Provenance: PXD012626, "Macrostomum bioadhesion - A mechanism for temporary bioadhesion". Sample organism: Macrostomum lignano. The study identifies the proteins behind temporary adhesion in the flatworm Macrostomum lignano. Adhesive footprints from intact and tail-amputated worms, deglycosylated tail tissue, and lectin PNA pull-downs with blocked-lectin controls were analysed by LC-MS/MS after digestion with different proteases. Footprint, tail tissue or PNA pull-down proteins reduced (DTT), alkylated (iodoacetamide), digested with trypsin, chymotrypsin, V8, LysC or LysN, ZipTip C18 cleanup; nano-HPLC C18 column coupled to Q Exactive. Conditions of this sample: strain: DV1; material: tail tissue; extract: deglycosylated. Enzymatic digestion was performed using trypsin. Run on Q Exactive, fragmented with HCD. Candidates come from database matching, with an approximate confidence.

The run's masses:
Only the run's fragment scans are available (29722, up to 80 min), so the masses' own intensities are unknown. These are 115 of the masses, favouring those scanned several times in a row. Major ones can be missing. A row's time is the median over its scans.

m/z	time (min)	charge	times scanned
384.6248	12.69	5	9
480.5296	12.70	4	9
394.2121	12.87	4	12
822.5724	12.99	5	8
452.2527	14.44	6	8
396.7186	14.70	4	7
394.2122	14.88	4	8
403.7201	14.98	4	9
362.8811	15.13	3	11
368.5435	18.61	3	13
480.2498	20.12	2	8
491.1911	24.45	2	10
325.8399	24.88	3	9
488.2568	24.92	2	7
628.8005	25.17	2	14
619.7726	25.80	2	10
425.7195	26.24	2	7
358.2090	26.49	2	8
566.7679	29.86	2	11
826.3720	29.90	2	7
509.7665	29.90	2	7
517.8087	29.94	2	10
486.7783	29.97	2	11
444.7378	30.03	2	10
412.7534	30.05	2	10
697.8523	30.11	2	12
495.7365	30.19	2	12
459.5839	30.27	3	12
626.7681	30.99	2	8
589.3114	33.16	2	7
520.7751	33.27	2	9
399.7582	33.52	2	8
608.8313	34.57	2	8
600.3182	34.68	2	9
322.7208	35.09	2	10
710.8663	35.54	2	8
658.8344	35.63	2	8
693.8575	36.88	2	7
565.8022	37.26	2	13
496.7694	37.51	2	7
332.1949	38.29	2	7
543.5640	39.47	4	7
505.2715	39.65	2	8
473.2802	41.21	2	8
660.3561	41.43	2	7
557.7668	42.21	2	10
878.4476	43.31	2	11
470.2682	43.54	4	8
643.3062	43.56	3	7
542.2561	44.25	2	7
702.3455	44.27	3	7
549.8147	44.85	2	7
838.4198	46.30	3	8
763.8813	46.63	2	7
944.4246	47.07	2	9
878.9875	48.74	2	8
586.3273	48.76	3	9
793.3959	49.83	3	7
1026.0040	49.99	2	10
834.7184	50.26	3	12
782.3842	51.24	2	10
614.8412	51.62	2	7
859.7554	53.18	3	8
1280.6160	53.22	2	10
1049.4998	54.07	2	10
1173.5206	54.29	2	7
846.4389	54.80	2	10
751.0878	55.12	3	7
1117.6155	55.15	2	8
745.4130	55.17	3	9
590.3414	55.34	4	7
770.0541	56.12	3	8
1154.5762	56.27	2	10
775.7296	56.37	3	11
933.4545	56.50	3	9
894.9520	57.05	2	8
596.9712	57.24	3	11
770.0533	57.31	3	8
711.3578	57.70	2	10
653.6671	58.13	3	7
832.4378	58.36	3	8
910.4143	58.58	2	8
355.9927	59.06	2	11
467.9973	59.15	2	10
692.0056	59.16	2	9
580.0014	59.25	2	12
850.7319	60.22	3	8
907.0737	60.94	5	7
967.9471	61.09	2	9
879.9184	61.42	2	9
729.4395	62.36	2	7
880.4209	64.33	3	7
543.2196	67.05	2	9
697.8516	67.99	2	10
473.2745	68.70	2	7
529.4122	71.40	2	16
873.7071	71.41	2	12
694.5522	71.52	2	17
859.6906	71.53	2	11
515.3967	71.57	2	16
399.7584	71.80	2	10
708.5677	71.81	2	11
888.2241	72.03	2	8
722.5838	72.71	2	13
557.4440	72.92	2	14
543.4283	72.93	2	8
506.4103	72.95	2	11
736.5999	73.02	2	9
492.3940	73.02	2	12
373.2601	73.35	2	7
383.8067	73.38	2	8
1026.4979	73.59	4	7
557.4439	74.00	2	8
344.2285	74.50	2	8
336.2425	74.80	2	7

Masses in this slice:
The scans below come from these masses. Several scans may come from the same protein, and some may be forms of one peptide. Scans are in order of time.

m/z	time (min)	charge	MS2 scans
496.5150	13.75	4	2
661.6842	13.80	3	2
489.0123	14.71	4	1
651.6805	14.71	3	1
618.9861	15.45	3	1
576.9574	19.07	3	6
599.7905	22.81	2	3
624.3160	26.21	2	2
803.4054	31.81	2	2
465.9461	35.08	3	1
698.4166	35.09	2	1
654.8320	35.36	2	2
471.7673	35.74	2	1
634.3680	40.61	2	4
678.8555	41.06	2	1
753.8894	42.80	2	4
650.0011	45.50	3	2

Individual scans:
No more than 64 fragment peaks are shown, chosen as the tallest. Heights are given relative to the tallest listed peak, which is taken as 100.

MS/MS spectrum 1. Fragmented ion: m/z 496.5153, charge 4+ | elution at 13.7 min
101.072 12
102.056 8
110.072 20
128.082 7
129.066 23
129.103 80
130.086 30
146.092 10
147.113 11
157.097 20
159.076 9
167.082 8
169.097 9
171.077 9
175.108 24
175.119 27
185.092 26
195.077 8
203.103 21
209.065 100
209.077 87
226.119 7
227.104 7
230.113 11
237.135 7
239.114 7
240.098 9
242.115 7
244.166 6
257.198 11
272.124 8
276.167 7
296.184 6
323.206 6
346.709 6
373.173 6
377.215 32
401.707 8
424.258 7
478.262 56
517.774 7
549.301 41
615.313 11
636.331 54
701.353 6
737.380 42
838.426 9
Putative peptide: KKPATTTTQSTTTSATTTR [99%]
Peak assignments: {"immonium Q": 101.072, "b2²⁺": 129.103, "y1": 175.119, "b2": 257.198, "y2": 276.167, "y3": 377.215, "y4": 478.262, "y5": 549.301, "y6": 636.331, "y7": 737.380, "y8": 838.426}

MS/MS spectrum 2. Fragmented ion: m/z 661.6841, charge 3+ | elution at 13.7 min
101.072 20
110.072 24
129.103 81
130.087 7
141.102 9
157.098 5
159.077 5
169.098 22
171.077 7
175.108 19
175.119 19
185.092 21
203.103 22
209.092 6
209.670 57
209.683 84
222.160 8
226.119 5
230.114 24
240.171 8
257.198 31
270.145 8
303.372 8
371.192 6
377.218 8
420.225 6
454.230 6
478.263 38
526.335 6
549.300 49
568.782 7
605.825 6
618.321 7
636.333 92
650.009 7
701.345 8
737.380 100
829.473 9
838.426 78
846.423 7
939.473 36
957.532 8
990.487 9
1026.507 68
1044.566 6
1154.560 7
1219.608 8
Same neutral mass as scan 1, at another charge and at about the same time. The peaks in common include that scan's b2²⁺, y1, y3, y4, y5, y6, y7 and y8.
Putative peptide: KKPATTTTQSTTTSATTTR [99%]
Peak assignments: {"immonium Q": 101.072, "b2²⁺": 129.103, "internal PA-CO": 141.102, "internal SA": 159.077, "internal PA": 169.098, "internal TT-CO": 175.108, "y1": 175.119, "internal TT-H2O": 185.092, "internal TT": 203.103, "internal TQ": 230.114, "b2-NH3": 240.171, "b2": 257.198, "internal PAT": 270.145, "internal PATT": 371.192, "y3": 377.218, "y4": 478.263, "b5": 526.335, "y5": 549.300, "y11-H2O²⁺": 568.782, "y6-H2O": 618.321, "y6": 636.333, "y7": 737.380, "b8": 829.473, "y8": 838.426, "y9": 939.473, "b9": 957.532, "y10": 1026.507, "b10": 1044.566, "y11": 1154.560}

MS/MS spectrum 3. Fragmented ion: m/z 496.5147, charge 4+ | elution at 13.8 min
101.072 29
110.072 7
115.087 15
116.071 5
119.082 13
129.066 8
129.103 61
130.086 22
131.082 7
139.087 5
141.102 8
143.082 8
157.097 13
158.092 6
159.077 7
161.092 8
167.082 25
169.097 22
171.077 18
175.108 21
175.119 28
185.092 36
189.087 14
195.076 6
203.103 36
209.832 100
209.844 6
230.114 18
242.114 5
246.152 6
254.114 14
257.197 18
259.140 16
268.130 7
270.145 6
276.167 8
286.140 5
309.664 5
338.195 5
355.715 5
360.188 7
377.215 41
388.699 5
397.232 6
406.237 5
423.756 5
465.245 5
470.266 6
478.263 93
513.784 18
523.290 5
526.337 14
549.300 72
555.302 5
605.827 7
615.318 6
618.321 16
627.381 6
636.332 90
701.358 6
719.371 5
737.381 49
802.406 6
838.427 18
Same neutral mass as scan 2, in a different charge state and at about the same time. The peaks in common include scan 2's b5, y1, y3, y4, y5, y6, y7 and y8.
Putative peptide: KKPATTTTQSTTTSATTTR [99%]
Peak assignments: {"immonium Q": 101.072, "b2²⁺": 129.103, "internal SA-CO": 131.082, "internal PA-CO": 141.102, "y1-NH3": 158.092, "internal SA": 159.077, "internal ST-CO": 161.092, "internal PA": 169.097, "internal ST-H2O": 171.077, "internal TT-CO": 175.108, "y1": 175.119, "internal TT-H2O": 185.092, "internal ST": 189.087, "internal TT": 203.103, "internal TQ": 230.114, "b2": 257.197, "y2-NH3": 259.140, "internal PAT": 270.145, "y2": 276.167, "y6-H2O²⁺": 309.664, "b7-H2O²⁺": 355.715, "y3-NH3": 360.188, "y3": 377.215, "b8-H2O²⁺": 406.237, "b9-H2O²⁺": 470.266, "y4": 478.263, "b10-H2O²⁺": 513.784, "b5": 526.337, "y5": 549.300, "b12-NH3²⁺": 615.318, "y6-H2O": 618.321, "b6": 627.381, "y6": 636.332, "y7-H2O": 719.371, "y7": 737.381, "y8": 838.427}

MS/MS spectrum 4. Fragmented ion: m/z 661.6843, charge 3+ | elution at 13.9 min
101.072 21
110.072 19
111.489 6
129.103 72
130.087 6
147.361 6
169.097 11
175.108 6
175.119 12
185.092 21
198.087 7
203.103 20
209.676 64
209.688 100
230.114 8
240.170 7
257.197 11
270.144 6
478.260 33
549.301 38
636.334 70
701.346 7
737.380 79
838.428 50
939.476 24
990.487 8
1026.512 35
Same precursor as scan 2 and at about the same time. The peaks in common include that scan's y1, y4, y5, y6, y7, y8, y9 and y10.
Putative peptide: KKPATTTTQSTTTSATTTR [99%]
Peak assignments: {"immonium Q": 101.072, "b2²⁺": 129.103, "internal PA": 169.097, "internal TT-CO": 175.108, "y1": 175.119, "internal TT-H2O": 185.092, "internal TT": 203.103, "internal TQ": 230.114, "b2-NH3": 240.170, "b2": 257.197, "internal PAT": 270.144, "y4": 478.260, "y5": 549.301, "y6": 636.334, "y7": 737.380, "y8": 838.428, "y9": 939.476, "y10": 1026.512}

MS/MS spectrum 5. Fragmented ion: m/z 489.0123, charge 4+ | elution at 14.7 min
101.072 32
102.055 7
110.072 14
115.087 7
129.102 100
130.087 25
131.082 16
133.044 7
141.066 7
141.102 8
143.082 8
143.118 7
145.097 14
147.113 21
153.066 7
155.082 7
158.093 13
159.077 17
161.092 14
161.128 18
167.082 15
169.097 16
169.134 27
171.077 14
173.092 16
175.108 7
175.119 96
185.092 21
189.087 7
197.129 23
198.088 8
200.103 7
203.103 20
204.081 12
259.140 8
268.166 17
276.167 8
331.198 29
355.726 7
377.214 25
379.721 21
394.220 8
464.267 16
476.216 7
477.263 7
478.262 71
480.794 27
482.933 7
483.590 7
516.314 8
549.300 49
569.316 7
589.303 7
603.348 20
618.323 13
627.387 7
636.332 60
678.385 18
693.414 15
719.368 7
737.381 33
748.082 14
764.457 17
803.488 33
Putative peptide: KKPATTTAQSTTTSATTTR [99%]
Peak assignments: {"immonium Q": 101.072, "b2²⁺": 129.102, "internal SA-CO": 131.082, "internal SA-H2O": 141.066, "internal PA-CO": 141.102, "internal AT-CO": 145.097, "internal AT-H2O": 155.082, "y1-NH3": 158.093, "internal SA": 159.077, "internal ST-CO": 161.092, "internal PA": 169.097, "internal ST-H2O": 171.077, "internal AT": 173.092, "internal TT-CO": 175.108, "y1": 175.119, "internal TT-H2O": 185.092, "internal ST": 189.087, "internal AQ": 200.103, "internal TT": 203.103, "y2-NH3": 259.140, "y2": 276.167, "y3": 377.214, "b9²⁺": 464.267, "y4": 478.262, "y5": 549.300, "y6-H2O": 618.323, "b6": 627.387, "y6": 636.332, "y7-H2O": 719.368, "y7": 737.381}

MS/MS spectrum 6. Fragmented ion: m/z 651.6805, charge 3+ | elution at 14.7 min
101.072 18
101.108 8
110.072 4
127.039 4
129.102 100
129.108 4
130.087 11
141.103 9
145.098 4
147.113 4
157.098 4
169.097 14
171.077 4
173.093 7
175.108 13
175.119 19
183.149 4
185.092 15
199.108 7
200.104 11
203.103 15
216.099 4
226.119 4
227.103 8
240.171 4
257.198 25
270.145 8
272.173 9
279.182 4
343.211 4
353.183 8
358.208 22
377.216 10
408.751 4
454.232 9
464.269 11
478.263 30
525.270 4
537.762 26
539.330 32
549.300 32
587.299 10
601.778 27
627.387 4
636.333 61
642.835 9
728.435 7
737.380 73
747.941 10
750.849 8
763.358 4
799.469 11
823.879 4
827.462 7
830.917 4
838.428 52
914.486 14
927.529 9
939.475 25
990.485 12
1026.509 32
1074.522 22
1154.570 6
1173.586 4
The same neutral mass as scan 5, at another charge and at about the same time. The peaks in common include scan 5's b6, b9²⁺, y1, y3, y4, y5, y6 and y7.
Putative peptide: KKPATTTAQSTTTSATTTR [99%]
Peak assignments: {"immonium Q": 101.072, "a1": 101.108, "b2²⁺": 129.102, "internal PA-CO": 141.103, "internal AT-CO": 145.098, "internal PA": 169.097, "internal AT": 173.093, "internal TT-CO": 175.108, "y1": 175.119, "internal TT-H2O": 185.092, "internal AQ": 200.104, "internal TT": 203.103, "internal QS": 216.099, "b2-NH3": 240.171, "b2": 257.198, "internal PAT": 270.145, "y3": 377.216, "b9²⁺": 464.269, "y4": 478.263, "y5": 549.300, "b6": 627.387, "y6": 636.333, "b7": 728.435, "y7": 737.380, "b8": 799.469, "y8": 838.428, "b9": 927.529, "y9": 939.475, "y10": 1026.509, "y11": 1154.570}

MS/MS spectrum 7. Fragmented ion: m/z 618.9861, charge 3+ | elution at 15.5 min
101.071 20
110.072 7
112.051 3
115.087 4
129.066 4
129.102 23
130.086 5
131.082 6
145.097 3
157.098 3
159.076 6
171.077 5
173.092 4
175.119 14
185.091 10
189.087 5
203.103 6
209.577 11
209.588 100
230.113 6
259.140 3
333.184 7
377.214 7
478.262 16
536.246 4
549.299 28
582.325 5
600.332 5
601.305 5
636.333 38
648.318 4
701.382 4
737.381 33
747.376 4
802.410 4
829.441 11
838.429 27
Against scan 3, the neutral mass is about 128.09 Da lighter. Shared peaks include that scan's y1, y3, y4, y5, y6, y7 and y8.
Putative peptide: KPATTTTQSTTTSATTTR [99%]
Peak assignments: {"immonium Q": 101.071, "internal SA-CO": 131.082, "internal AT-CO": 145.097, "internal SA": 159.076, "internal ST-H2O": 171.077, "internal AT": 173.092, "y1": 175.119, "internal TT-H2O": 185.091, "internal ST": 189.087, "internal TT": 203.103, "internal TQ": 230.113, "y2-NH3": 259.140, "y3": 377.214, "y4": 478.262, "y5": 549.299, "b6-H2O": 582.325, "b6": 600.332, "b12-H2O²⁺": 601.305, "y6": 636.333, "b7": 701.382, "y7": 737.381, "b8": 829.441, "y8": 838.429}

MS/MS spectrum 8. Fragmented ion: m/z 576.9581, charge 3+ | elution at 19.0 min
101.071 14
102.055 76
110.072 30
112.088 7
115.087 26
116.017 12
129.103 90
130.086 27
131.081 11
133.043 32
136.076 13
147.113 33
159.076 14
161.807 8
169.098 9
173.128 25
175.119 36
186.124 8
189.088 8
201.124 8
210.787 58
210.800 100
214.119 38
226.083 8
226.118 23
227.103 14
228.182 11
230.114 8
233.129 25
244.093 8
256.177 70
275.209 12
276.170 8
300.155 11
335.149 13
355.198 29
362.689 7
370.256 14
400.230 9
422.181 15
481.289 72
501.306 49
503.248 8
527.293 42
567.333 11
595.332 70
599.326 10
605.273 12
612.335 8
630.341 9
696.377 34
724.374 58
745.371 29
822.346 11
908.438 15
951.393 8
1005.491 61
Putative peptide: RVPQNEPYDEPEKK [99%]
Peak assignments: {"immonium Q": 101.071, "immonium E": 102.055, "immonium R-NH3": 112.088, "y1-H2O": 129.103, "y1-NH3": 130.086, "immonium Y": 136.076, "y1": 147.113, "a2": 228.182, "b2": 256.177, "y2": 275.209, "internal PEK": 355.198, "b6²⁺": 362.689, "b4": 481.289, "y4": 501.306, "y8²⁺": 503.248, "a5": 567.333, "b5": 595.332, "y5-H2O": 612.335, "y5": 630.341, "a6": 696.377, "b6": 724.374, "y6": 745.371, "y7": 908.438, "y8": 1005.491}

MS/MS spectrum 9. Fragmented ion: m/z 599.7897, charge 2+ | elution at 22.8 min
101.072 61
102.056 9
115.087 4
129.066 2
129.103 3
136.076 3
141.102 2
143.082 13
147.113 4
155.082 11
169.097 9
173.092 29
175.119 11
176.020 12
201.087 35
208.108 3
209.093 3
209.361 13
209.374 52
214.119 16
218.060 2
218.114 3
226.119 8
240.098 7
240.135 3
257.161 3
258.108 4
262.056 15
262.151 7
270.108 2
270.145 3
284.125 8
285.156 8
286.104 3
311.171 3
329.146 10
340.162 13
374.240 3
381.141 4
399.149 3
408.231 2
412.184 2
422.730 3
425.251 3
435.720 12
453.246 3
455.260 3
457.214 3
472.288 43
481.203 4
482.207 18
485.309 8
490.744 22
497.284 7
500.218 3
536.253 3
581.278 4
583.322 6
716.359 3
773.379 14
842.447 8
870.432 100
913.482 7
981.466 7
Putative peptide: AEQPGDEPLSR [99%]
Peak assignments: {"immonium Q": 101.072, "immonium E": 102.056, "internal PG": 155.082, "a2": 173.092, "y1": 175.119, "b2": 201.087, "internal QP": 226.119, "internal EQ-H2O": 240.098, "internal EQ": 258.108, "y2": 262.151, "internal PGD": 270.108, "b3": 329.146, "internal PGDE": 399.149, "internal EQPG": 412.184, "y8²⁺": 435.720, "y4-NH3": 455.260, "y4": 472.288, "y9-H2O²⁺": 490.744, "y5-H2O": 583.322, "y6": 716.359, "y7": 773.379, "y8": 870.432, "y9-NH3": 981.466}

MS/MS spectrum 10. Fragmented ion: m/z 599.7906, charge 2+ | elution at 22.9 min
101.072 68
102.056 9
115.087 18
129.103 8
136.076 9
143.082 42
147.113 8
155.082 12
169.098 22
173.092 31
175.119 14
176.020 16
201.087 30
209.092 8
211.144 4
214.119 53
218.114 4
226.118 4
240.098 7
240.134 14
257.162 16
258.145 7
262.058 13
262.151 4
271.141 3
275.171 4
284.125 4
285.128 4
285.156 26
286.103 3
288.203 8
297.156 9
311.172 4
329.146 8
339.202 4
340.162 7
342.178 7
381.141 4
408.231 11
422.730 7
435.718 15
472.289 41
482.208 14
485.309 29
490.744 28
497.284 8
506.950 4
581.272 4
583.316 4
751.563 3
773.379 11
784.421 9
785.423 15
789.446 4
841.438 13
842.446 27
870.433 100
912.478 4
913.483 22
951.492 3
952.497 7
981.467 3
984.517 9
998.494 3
The same precursor as scan 9 and at about the same time. Shared peaks include that scan's b2, b3, y1, y2, y4, y7, y8 and y8²⁺.
Putative peptide: AEQPGDEPLSR [99%]
Peak assignments: {"immonium Q": 101.072, "immonium E": 102.056, "a2": 173.092, "y1": 175.119, "b2": 201.087, "y2": 262.151, "b3": 329.146, "y8²⁺": 435.718, "y4": 472.289, "y9-H2O²⁺": 490.744, "y5-H2O": 583.316, "y7": 773.379, "y8": 870.433, "y9-NH3": 981.467, "y9": 998.494}

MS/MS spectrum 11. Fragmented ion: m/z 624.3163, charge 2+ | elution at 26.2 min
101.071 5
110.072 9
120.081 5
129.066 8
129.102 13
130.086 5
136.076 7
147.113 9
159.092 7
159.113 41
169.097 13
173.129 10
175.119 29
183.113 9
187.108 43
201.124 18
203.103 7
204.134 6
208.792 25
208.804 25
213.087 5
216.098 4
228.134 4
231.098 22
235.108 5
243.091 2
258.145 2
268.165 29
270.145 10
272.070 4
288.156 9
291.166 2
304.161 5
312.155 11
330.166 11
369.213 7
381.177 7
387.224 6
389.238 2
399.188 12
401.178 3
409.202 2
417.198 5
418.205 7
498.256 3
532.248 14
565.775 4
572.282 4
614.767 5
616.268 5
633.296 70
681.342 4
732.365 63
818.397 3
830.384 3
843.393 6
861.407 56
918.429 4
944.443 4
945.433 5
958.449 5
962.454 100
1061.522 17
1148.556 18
Putative peptide: VSVTEVTNNER [99%]
Peak assignments: {"a2": 159.113, "b2-H2O": 169.097, "internal VT-CO": 173.129, "y1": 175.119, "internal VT-H2O": 183.113, "b2": 187.108, "internal VT": 201.124, "internal TE-CO": 203.103, "internal TE-H2O": 213.087, "internal TN": 216.098, "internal TE": 231.098, "b3-H2O": 268.165, "internal SVT-H2O": 270.145, "internal SVT": 288.156, "y2": 304.161, "internal VTE-H2O": 312.155, "internal VTE": 330.166, "b4-H2O": 369.213, "b4": 387.224, "y3-NH3": 401.178, "internal SVTE": 417.198, "y3": 418.205, "b5-H2O": 498.256, "y4": 532.248, "y10-H2O²⁺": 565.775, "y5-NH3": 616.268, "y5": 633.296, "y6": 732.365, "y7-H2O": 843.393, "y7": 861.407, "y8-H2O": 944.443, "y8-NH3": 945.433, "y8": 962.454, "y9": 1061.522, "y10": 1148.556}

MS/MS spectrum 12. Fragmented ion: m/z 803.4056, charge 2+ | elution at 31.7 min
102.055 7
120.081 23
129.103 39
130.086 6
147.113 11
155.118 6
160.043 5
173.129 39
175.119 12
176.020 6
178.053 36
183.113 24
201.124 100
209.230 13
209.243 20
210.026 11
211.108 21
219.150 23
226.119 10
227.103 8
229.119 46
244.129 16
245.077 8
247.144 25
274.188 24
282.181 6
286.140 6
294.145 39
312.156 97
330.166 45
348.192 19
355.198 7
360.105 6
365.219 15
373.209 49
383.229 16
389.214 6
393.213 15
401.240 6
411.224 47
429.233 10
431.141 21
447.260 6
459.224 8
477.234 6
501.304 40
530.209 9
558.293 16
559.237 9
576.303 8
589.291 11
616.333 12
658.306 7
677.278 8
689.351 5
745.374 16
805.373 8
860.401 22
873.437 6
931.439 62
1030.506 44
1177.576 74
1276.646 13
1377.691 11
Putative peptide: EVTVFVADEDKPEK [99%]
Peak assignments: {"a1": 102.055, "immonium F": 120.081, "y1-H2O": 129.103, "y1-NH3": 130.086, "y1": 147.113, "a2": 201.124, "b2-H2O": 211.108, "internal VF-CO": 219.150, "internal PE": 227.103, "b2": 229.119, "internal DK": 244.129, "internal DE": 245.077, "internal VF": 247.144, "internal VAD": 286.140, "b3-H2O": 312.156, "b3": 330.166, "internal TVF": 348.192, "y3-H2O": 355.198, "internal DED": 360.105, "y3": 373.209, "a4": 401.240, "b4-H2O": 411.224, "b4": 429.233, "internal ADED": 431.141, "internal VTVF": 447.260, "y4": 501.304, "b5-H2O": 558.293, "b5": 576.303, "y10²⁺": 589.291, "y5": 616.333, "y12²⁺": 689.351, "y6": 745.374, "y7": 860.401, "y8": 931.439, "y9": 1030.506, "y10": 1177.576, "y11": 1276.646, "y12": 1377.691}

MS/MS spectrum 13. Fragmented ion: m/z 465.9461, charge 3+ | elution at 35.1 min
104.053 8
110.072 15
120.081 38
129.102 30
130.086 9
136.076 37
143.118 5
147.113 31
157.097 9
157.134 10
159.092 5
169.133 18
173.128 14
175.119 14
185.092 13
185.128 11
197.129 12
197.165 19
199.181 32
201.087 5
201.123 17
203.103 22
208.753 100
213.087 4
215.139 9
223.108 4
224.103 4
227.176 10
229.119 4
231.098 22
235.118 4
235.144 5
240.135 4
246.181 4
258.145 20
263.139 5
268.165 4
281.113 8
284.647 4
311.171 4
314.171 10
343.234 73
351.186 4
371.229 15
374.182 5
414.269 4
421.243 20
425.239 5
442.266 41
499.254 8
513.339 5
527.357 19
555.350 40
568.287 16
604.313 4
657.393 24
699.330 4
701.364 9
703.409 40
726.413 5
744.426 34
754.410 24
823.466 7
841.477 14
Putative peptide: KEALLPSGSGLPVK [99%]
Peak assignments: {"y1-H2O": 129.102, "y1-NH3": 130.086, "y1": 147.113, "b2-H2O": 240.135, "y2": 246.181, "b2": 258.145, "internal GLP": 268.165, "b3-H2O": 311.171, "internal EAL": 314.171, "y3": 343.234, "a4": 414.269, "y9²⁺": 421.243, "b4-NH3": 425.239, "b4": 442.266, "internal PSGSGL": 499.254, "y5": 513.339, "a5": 527.357, "b5": 555.350, "y7": 657.393, "y8-H2O": 726.413, "y8": 744.426, "y9-H2O": 823.466, "y9": 841.477}

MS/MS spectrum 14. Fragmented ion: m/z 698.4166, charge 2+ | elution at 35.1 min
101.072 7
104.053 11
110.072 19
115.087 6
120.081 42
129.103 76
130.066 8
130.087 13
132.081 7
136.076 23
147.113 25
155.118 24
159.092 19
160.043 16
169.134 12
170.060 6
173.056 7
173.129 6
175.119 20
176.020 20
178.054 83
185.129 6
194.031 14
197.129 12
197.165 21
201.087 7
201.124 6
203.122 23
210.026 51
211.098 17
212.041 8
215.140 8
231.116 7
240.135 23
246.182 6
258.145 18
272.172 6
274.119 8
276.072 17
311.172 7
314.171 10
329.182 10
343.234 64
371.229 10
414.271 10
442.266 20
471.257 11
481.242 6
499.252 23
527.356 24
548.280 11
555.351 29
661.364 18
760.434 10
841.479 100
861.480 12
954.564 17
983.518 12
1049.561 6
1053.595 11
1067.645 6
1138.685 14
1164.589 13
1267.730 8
Same neutral mass as scan 13, at another charge and at about the same time. Recurring here: that scan's b2, b4, b5, y1, y2, y3 and y9.
Putative peptide: KEALLPSGSGLPVK [99%]
Peak assignments: {"y1-H2O": 129.103, "y1-NH3": 130.087, "y1": 147.113, "b2-H2O": 240.135, "y2": 246.182, "b2": 258.145, "b3-H2O": 311.172, "internal EAL": 314.171, "b3": 329.182, "y3": 343.234, "a4": 414.271, "b4": 442.266, "internal PSGSGL": 499.252, "a5": 527.356, "b5": 555.351, "y9": 841.479, "y10": 954.564, "b11": 1053.595, "y11": 1067.645, "y12": 1138.685, "y13": 1267.730}

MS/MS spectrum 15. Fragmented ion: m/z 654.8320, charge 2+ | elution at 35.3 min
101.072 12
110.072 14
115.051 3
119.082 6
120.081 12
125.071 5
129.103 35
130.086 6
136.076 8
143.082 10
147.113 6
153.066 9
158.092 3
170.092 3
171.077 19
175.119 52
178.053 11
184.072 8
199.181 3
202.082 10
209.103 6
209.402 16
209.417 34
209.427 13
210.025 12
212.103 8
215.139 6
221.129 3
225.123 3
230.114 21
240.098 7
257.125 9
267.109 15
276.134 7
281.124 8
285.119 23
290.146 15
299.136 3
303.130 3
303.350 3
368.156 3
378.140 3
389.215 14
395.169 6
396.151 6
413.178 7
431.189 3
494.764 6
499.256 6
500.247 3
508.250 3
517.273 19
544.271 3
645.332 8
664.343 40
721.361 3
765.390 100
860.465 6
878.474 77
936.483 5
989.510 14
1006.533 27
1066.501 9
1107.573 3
Putative peptide: GGSTQLTFQVDR [99%]
Peak assignments: {"immonium Q": 101.072, "b2": 115.051, "immonium F": 120.081, "y1-NH3": 158.092, "y1": 175.119, "b3-H2O": 184.072, "b3": 202.082, "internal TQ-H2O": 212.103, "internal LT": 215.139, "internal TQ": 230.114, "internal FQ": 276.134, "b4-H2O": 285.119, "y2": 290.146, "b4": 303.130, "y3": 389.215, "b5-H2O": 413.178, "b5": 431.189, "y8-H2O²⁺": 494.764, "y4-NH3": 500.247, "y4": 517.273, "b6": 544.271, "y5": 664.343, "y6": 765.390, "y7-H2O": 860.465, "y7": 878.474, "y8-NH3": 989.510, "y8": 1006.533, "y9": 1107.573}

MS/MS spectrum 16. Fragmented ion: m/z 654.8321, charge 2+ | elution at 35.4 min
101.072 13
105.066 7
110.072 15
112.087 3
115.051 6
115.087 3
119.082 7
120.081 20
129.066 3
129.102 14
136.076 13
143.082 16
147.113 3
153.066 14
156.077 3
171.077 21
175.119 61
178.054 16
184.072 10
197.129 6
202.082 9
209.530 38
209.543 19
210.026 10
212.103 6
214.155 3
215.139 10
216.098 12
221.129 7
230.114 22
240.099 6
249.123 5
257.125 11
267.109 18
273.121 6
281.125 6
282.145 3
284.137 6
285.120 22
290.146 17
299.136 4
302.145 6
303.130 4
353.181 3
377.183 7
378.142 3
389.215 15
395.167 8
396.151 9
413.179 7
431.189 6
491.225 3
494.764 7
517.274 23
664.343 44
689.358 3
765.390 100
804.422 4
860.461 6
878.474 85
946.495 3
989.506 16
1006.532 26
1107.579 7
Same precursor as scan 15 and at about the same time. Recurring here: that scan's y2, y3, y4, y5, y6, y7, y8 and y9.
Putative peptide: GGSTQLTFQVDR [99%]
Peak assignments: {"immonium Q": 101.072, "immonium R-NH3": 112.087, "b2": 115.051, "immonium F": 120.081, "y1": 175.119, "b3-H2O": 184.072, "internal LT-H2O": 197.129, "b3": 202.082, "internal TQ-H2O": 212.103, "internal LT": 215.139, "internal TF-CO": 221.129, "internal TQ": 230.114, "internal TF": 249.123, "y2-NH3": 273.121, "b4-H2O": 285.120, "y2": 290.146, "b4": 303.130, "internal TFQ": 377.183, "y3": 389.215, "b5-H2O": 413.179, "b5": 431.189, "y8-H2O²⁺": 494.764, "y4": 517.274, "y5": 664.343, "y6": 765.390, "y7-H2O": 860.461, "y7": 878.474, "y8-NH3": 989.506, "y8": 1006.532, "y9": 1107.579}

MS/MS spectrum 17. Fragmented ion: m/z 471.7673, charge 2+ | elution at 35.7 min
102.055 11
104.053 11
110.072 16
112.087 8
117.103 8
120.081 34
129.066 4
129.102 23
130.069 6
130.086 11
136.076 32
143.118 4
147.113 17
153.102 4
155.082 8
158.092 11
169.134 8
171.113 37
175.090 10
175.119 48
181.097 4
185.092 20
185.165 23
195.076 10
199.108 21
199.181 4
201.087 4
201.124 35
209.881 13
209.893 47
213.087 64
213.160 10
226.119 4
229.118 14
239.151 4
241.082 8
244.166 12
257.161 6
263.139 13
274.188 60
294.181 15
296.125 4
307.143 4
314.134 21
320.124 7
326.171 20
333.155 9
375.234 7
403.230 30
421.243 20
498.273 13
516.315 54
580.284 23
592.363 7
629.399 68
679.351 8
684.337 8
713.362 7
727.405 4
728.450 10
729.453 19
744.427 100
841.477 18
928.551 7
Putative peptide: TPDLIEVR [99%]
Peak assignments: {"immonium E": 102.055, "immonium R-NH3": 112.087, "y1-NH3": 158.092, "a2": 171.113, "y1": 175.119, "b2-H2O": 181.097, "internal PD-CO": 185.092, "b2": 199.108, "internal DL-CO": 201.124, "internal PD": 213.087, "internal DL": 229.118, "y2-NH3": 257.161, "y2": 274.188, "b3-H2O": 296.125, "b3": 314.134, "internal PDL": 326.171, "y3": 403.230, "y7²⁺": 421.243, "y4": 516.315, "y5": 629.399, "y6-NH3": 727.405, "y6": 744.427, "y7": 841.477}

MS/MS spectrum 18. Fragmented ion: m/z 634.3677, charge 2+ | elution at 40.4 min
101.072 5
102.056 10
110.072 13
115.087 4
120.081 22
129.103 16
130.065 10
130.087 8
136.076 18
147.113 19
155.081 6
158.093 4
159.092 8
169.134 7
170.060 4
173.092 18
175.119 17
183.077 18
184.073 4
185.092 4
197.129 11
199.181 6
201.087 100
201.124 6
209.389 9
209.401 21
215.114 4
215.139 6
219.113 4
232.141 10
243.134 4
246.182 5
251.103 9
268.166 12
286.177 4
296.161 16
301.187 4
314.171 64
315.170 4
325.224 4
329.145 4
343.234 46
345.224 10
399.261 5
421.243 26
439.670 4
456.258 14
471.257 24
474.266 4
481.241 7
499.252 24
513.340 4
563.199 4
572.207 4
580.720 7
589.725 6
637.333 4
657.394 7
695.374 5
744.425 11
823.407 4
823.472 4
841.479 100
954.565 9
Relative to scan 13, this peptide measures about 128.10 Da lighter. Recurring here: scan 13's y1, y2, y3, y5, y7, y8, y9 and y9²⁺. Shifted by that mass: scan 13's b4 to 314.171 (b3 here).
Putative peptide: EALLPSGSGLPVK [99%]
Peak assignments: {"a1": 102.056, "y1-H2O": 129.103, "y1-NH3": 130.087, "y1": 147.113, "internal PV-CO": 169.134, "a2": 173.092, "b2-H2O": 183.077, "internal PS": 185.092, "internal PV": 197.129, "b2": 201.087, "y2": 246.182, "internal GLP": 268.166, "a3": 286.177, "b3-H2O": 296.161, "b3": 314.171, "y3-H2O": 325.224, "internal PSGS": 329.145, "y3": 343.234, "y9²⁺": 421.243, "internal PSGSGL": 499.252, "y5": 513.340, "y7": 657.394, "y8": 744.425, "y9-H2O": 823.472, "y9": 841.479, "y10": 954.565}

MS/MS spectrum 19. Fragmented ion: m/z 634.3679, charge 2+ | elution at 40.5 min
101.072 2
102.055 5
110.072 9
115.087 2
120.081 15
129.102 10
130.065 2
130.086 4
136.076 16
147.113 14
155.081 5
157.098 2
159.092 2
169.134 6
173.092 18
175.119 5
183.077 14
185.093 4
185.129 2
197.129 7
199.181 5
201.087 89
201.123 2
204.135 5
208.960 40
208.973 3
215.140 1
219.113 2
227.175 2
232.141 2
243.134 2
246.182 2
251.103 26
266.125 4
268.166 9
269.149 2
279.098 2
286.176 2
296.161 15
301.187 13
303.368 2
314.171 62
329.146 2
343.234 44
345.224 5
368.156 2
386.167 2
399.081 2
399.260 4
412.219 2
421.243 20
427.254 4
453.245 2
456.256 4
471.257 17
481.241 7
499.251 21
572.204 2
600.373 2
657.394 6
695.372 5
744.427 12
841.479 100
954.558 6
The same precursor as scan 18 and at about the same time. The peaks in common include scan 18's y1, y2, y3, y7, y8, y9, y9²⁺ and y10.
Putative peptide: EALLPSGSGLPVK [99%]
Peak assignments: {"a1": 102.055, "y1-H2O": 129.102, "y1-NH3": 130.086, "y1": 147.113, "internal PS-CO": 157.098, "internal PV-CO": 169.134, "a2": 173.092, "b2-H2O": 183.077, "internal PS": 185.093, "internal AL": 185.129, "internal PV": 197.129, "internal LL-CO": 199.181, "b2": 201.087, "internal LL": 227.175, "y2": 246.182, "internal GLP": 268.166, "a3": 286.176, "b3-H2O": 296.161, "b3": 314.171, "internal PSGS": 329.146, "y3": 343.234, "internal PSGSG": 386.167, "a4": 399.260, "y9²⁺": 421.243, "b4": 427.254, "internal PSGSGL": 499.251, "y6": 600.373, "y7": 657.394, "y8": 744.427, "y9": 841.479, "y10": 954.558}

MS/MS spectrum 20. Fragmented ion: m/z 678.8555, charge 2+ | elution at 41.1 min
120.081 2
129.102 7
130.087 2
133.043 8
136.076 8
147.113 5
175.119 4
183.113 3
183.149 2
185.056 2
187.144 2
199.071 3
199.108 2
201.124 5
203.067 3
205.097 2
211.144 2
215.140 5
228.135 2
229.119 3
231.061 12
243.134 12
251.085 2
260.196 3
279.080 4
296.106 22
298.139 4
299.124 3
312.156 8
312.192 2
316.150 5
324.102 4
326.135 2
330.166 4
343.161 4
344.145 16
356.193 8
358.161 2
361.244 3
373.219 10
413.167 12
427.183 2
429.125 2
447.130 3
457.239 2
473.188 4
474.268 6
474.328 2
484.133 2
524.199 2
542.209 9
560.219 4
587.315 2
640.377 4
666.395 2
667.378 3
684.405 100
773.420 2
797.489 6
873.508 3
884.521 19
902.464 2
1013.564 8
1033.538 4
Putative peptide: DDLESIPLTPTR [99%]
Peak assignments: {"y1": 175.119, "internal SI-H2O": 183.113, "internal IP-CO": 183.149, "internal LT-CO": 187.144, "internal TP": 199.108, "internal SI": 201.124, "a2": 203.067, "internal IP": 211.144, "internal LT": 215.140, "internal DL": 229.119, "b2": 231.061, "internal LE": 243.134, "internal LES-H2O": 312.156, "internal PLT": 312.192, "a3": 316.150, "b3-H2O": 326.135, "internal LES": 330.166, "b3": 344.145, "y3-NH3": 356.193, "internal DLE": 358.161, "y3": 373.219, "y4-NH3": 457.239, "b4": 473.188, "y4": 474.268, "b5-H2O": 542.209, "b5": 560.219, "y6-H2O": 666.395, "y6-NH3": 667.378, "y6": 684.405, "y7": 797.489, "y8": 884.521, "y9": 1013.564}
Probable second peptide in the scan: C[Carbamidomethyl]YC[Carbamidomethyl]GNDLLTLK, charge 2, m/z 678.82; its peaks: y1 147.113, y2 260.196, b2 324.102, y3 361.244, y4 474.328, b3 484.133, y8 873.508, y9 1033.538

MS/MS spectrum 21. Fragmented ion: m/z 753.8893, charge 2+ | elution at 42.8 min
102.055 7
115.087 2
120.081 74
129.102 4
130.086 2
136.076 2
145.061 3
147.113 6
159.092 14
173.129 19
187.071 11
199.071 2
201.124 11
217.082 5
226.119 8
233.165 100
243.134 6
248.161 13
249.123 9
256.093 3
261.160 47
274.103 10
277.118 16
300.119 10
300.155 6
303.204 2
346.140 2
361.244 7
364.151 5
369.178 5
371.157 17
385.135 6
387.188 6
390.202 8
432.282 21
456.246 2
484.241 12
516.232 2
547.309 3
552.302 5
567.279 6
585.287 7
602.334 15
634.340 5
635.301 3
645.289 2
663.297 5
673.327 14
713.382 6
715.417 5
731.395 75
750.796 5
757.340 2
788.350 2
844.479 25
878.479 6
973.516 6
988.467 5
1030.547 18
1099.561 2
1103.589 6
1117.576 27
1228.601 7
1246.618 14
Putative peptide: LFESGELPSDALTK [99%]
Peak assignments: {"immonium E": 102.055, "immonium F": 120.081, "y1-H2O": 129.102, "y1-NH3": 130.086, "internal SG": 145.061, "y1": 147.113, "internal GE": 187.071, "internal ES-H2O": 199.071, "internal ES": 217.082, "a2": 233.165, "internal EL": 243.134, "y2": 248.161, "internal FE-CO": 249.123, "internal ESG-H2O": 256.093, "b2": 261.160, "internal ESG": 274.103, "internal FE": 277.118, "internal PSD": 300.119, "internal GEL": 300.155, "internal FES-H2O": 346.140, "y3": 361.244, "internal FES": 364.151, "internal PSDA": 371.157, "internal SGEL": 387.188, "b3": 390.202, "y4": 432.282, "internal PSDAL": 484.241, "y5": 547.309, "internal PSDALT": 585.287, "y6": 634.340, "a6": 635.301, "b6-H2O": 645.289, "b6": 663.297, "y7-H2O": 713.382, "y7": 731.395, "y8": 844.479, "y9": 973.516, "y10": 1030.547, "y11-H2O": 1099.561, "y11": 1117.576, "y12-H2O": 1228.601, "y12": 1246.618}

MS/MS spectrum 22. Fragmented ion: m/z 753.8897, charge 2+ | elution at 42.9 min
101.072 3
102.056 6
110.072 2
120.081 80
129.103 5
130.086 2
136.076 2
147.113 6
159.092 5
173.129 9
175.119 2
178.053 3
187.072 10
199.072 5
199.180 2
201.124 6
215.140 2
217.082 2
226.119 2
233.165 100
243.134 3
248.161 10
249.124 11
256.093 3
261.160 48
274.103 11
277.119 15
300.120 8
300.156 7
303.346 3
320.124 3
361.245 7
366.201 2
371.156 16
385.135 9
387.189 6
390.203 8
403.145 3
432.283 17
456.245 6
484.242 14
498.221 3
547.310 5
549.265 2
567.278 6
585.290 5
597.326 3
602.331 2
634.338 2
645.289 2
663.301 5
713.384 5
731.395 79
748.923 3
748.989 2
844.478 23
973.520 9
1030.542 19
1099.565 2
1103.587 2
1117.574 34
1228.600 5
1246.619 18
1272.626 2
The same precursor as scan 21 and at about the same time. Recurring here: scan 21's y5, y6, y7, y8, y9, y10, y11 and y12.
Putative peptide: LFESGELPSDALTK [99%]
Peak assignments: {"immonium E": 102.056, "immonium F": 120.081, "y1-H2O": 129.103, "y1-NH3": 130.086, "y1": 147.113, "internal GE": 187.072, "internal ES-H2O": 199.072, "internal LT": 215.140, "internal ES": 217.082, "a2": 233.165, "internal EL": 243.134, "y2": 248.161, "internal FE-CO": 249.124, "internal ESG-H2O": 256.093, "b2": 261.160, "internal ESG": 274.103, "internal FE": 277.119, "internal PSD": 300.120, "internal GEL": 300.156, "y3": 361.245, "y7²⁺": 366.201, "internal PSDA": 371.156, "internal SGEL": 387.189, "b3": 390.203, "internal ESGE": 403.145, "y4": 432.283, "internal PSDAL": 484.242, "y5": 547.310, "internal PSDALT": 585.290, "y6": 634.338, "b6-H2O": 645.289, "b6": 663.301, "y7-H2O": 713.384, "y7": 731.395, "y8": 844.478, "y9": 973.520, "y10": 1030.542, "y11-H2O": 1099.565, "y11": 1117.574, "y12-H2O": 1228.600, "y12": 1246.619}

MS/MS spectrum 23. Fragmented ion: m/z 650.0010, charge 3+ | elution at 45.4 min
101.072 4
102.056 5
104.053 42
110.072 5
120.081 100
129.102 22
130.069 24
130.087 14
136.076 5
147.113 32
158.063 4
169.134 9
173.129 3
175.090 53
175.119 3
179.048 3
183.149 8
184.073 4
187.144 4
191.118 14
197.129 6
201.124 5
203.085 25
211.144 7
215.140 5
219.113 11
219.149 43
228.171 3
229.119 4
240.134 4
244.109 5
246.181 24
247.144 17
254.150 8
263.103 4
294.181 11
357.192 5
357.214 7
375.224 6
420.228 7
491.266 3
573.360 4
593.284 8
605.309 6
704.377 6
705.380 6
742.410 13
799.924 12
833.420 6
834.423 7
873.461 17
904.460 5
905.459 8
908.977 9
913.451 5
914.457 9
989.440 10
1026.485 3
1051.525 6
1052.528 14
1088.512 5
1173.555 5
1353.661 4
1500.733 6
Putative peptide: MAFDSNVLRPEDVVEVK [99%]
Peak assignments: {"immonium E": 102.056, "immonium M": 104.053, "immonium F": 120.081, "y1-H2O": 129.102, "y1-NH3": 130.087, "y1": 147.113, "a2": 175.090, "internal AF-CO": 191.118, "internal VE-CO": 201.124, "b2": 203.085, "internal AF": 219.113, "y2-H2O": 228.171, "internal VE": 229.119, "y2": 246.181, "internal FD": 263.103, "y3-H2O": 357.214, "y3": 375.224, "y5": 573.360, "y13²⁺": 742.410, "y14²⁺": 799.924, "y15²⁺": 873.461, "y16²⁺": 908.977}

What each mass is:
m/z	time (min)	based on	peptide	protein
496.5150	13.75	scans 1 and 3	KKPATTTTQSTTTSATTTR	Adhesion protein 2 (A0A411ACY6)
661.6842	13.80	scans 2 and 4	KKPATTTTQSTTTSATTTR	Adhesion protein 2 (A0A411ACY6)
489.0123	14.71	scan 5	KKPATTTAQSTTTSATTTR	a variant or close relative of Adhesion protein 2 (A0A411ACY6)
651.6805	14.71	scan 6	KKPATTTAQSTTTSATTTR	a variant or close relative of Adhesion protein 2 (A0A411ACY6)
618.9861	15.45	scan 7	KPATTTTQSTTTSATTTR	Adhesion protein 2 (A0A411ACY6)
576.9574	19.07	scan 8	RVPQNEPYDEPEKK	Adhesion protein 2 (A0A411ACY6)
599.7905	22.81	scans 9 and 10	AEQPGDEPLSR	Adhesion protein 2 (A0A411ACY6)
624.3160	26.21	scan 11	VSVTEVTNNER	Adhesion protein 2 (A0A411ACY6)
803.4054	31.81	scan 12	EVTVFVADEDKPEK	Adhesion protein 2 (A0A411ACY6)
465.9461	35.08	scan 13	KEALLPSGSGLPVK	Adhesion protein 2 (A0A411ACY6)
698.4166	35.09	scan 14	KEALLPSGSGLPVK	Adhesion protein 2 (A0A411ACY6)
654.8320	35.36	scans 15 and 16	GGSTQLTFQVDR	Adhesion protein 2 (A0A411ACY6)
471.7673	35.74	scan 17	TPDLIEVR	Adhesion protein 2 (A0A411ACY6)
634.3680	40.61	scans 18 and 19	EALLPSGSGLPVK	Adhesion protein 2 (A0A411ACY6)
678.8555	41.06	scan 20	DDLESIPLTPTR	Adhesion protein 2 (A0A411ACY6)
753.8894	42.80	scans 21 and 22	LFESGELPSDALTK	Adhesion protein 2 (A0A411ACY6)
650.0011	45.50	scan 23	MAFDSNVLRPEDVVEVK	Adhesion protein 2 (A0A411ACY6)

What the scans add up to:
- Scans 1, 2, 3, 4, 5, 6, 7, 8, 9, 10, 11, 12, 13, 14, 15, 16, 17, 18, 19, 20, 21, 22 and 23: 14 peptides of Adhesion protein 2 (A0A411ACY6) or of its close relatives.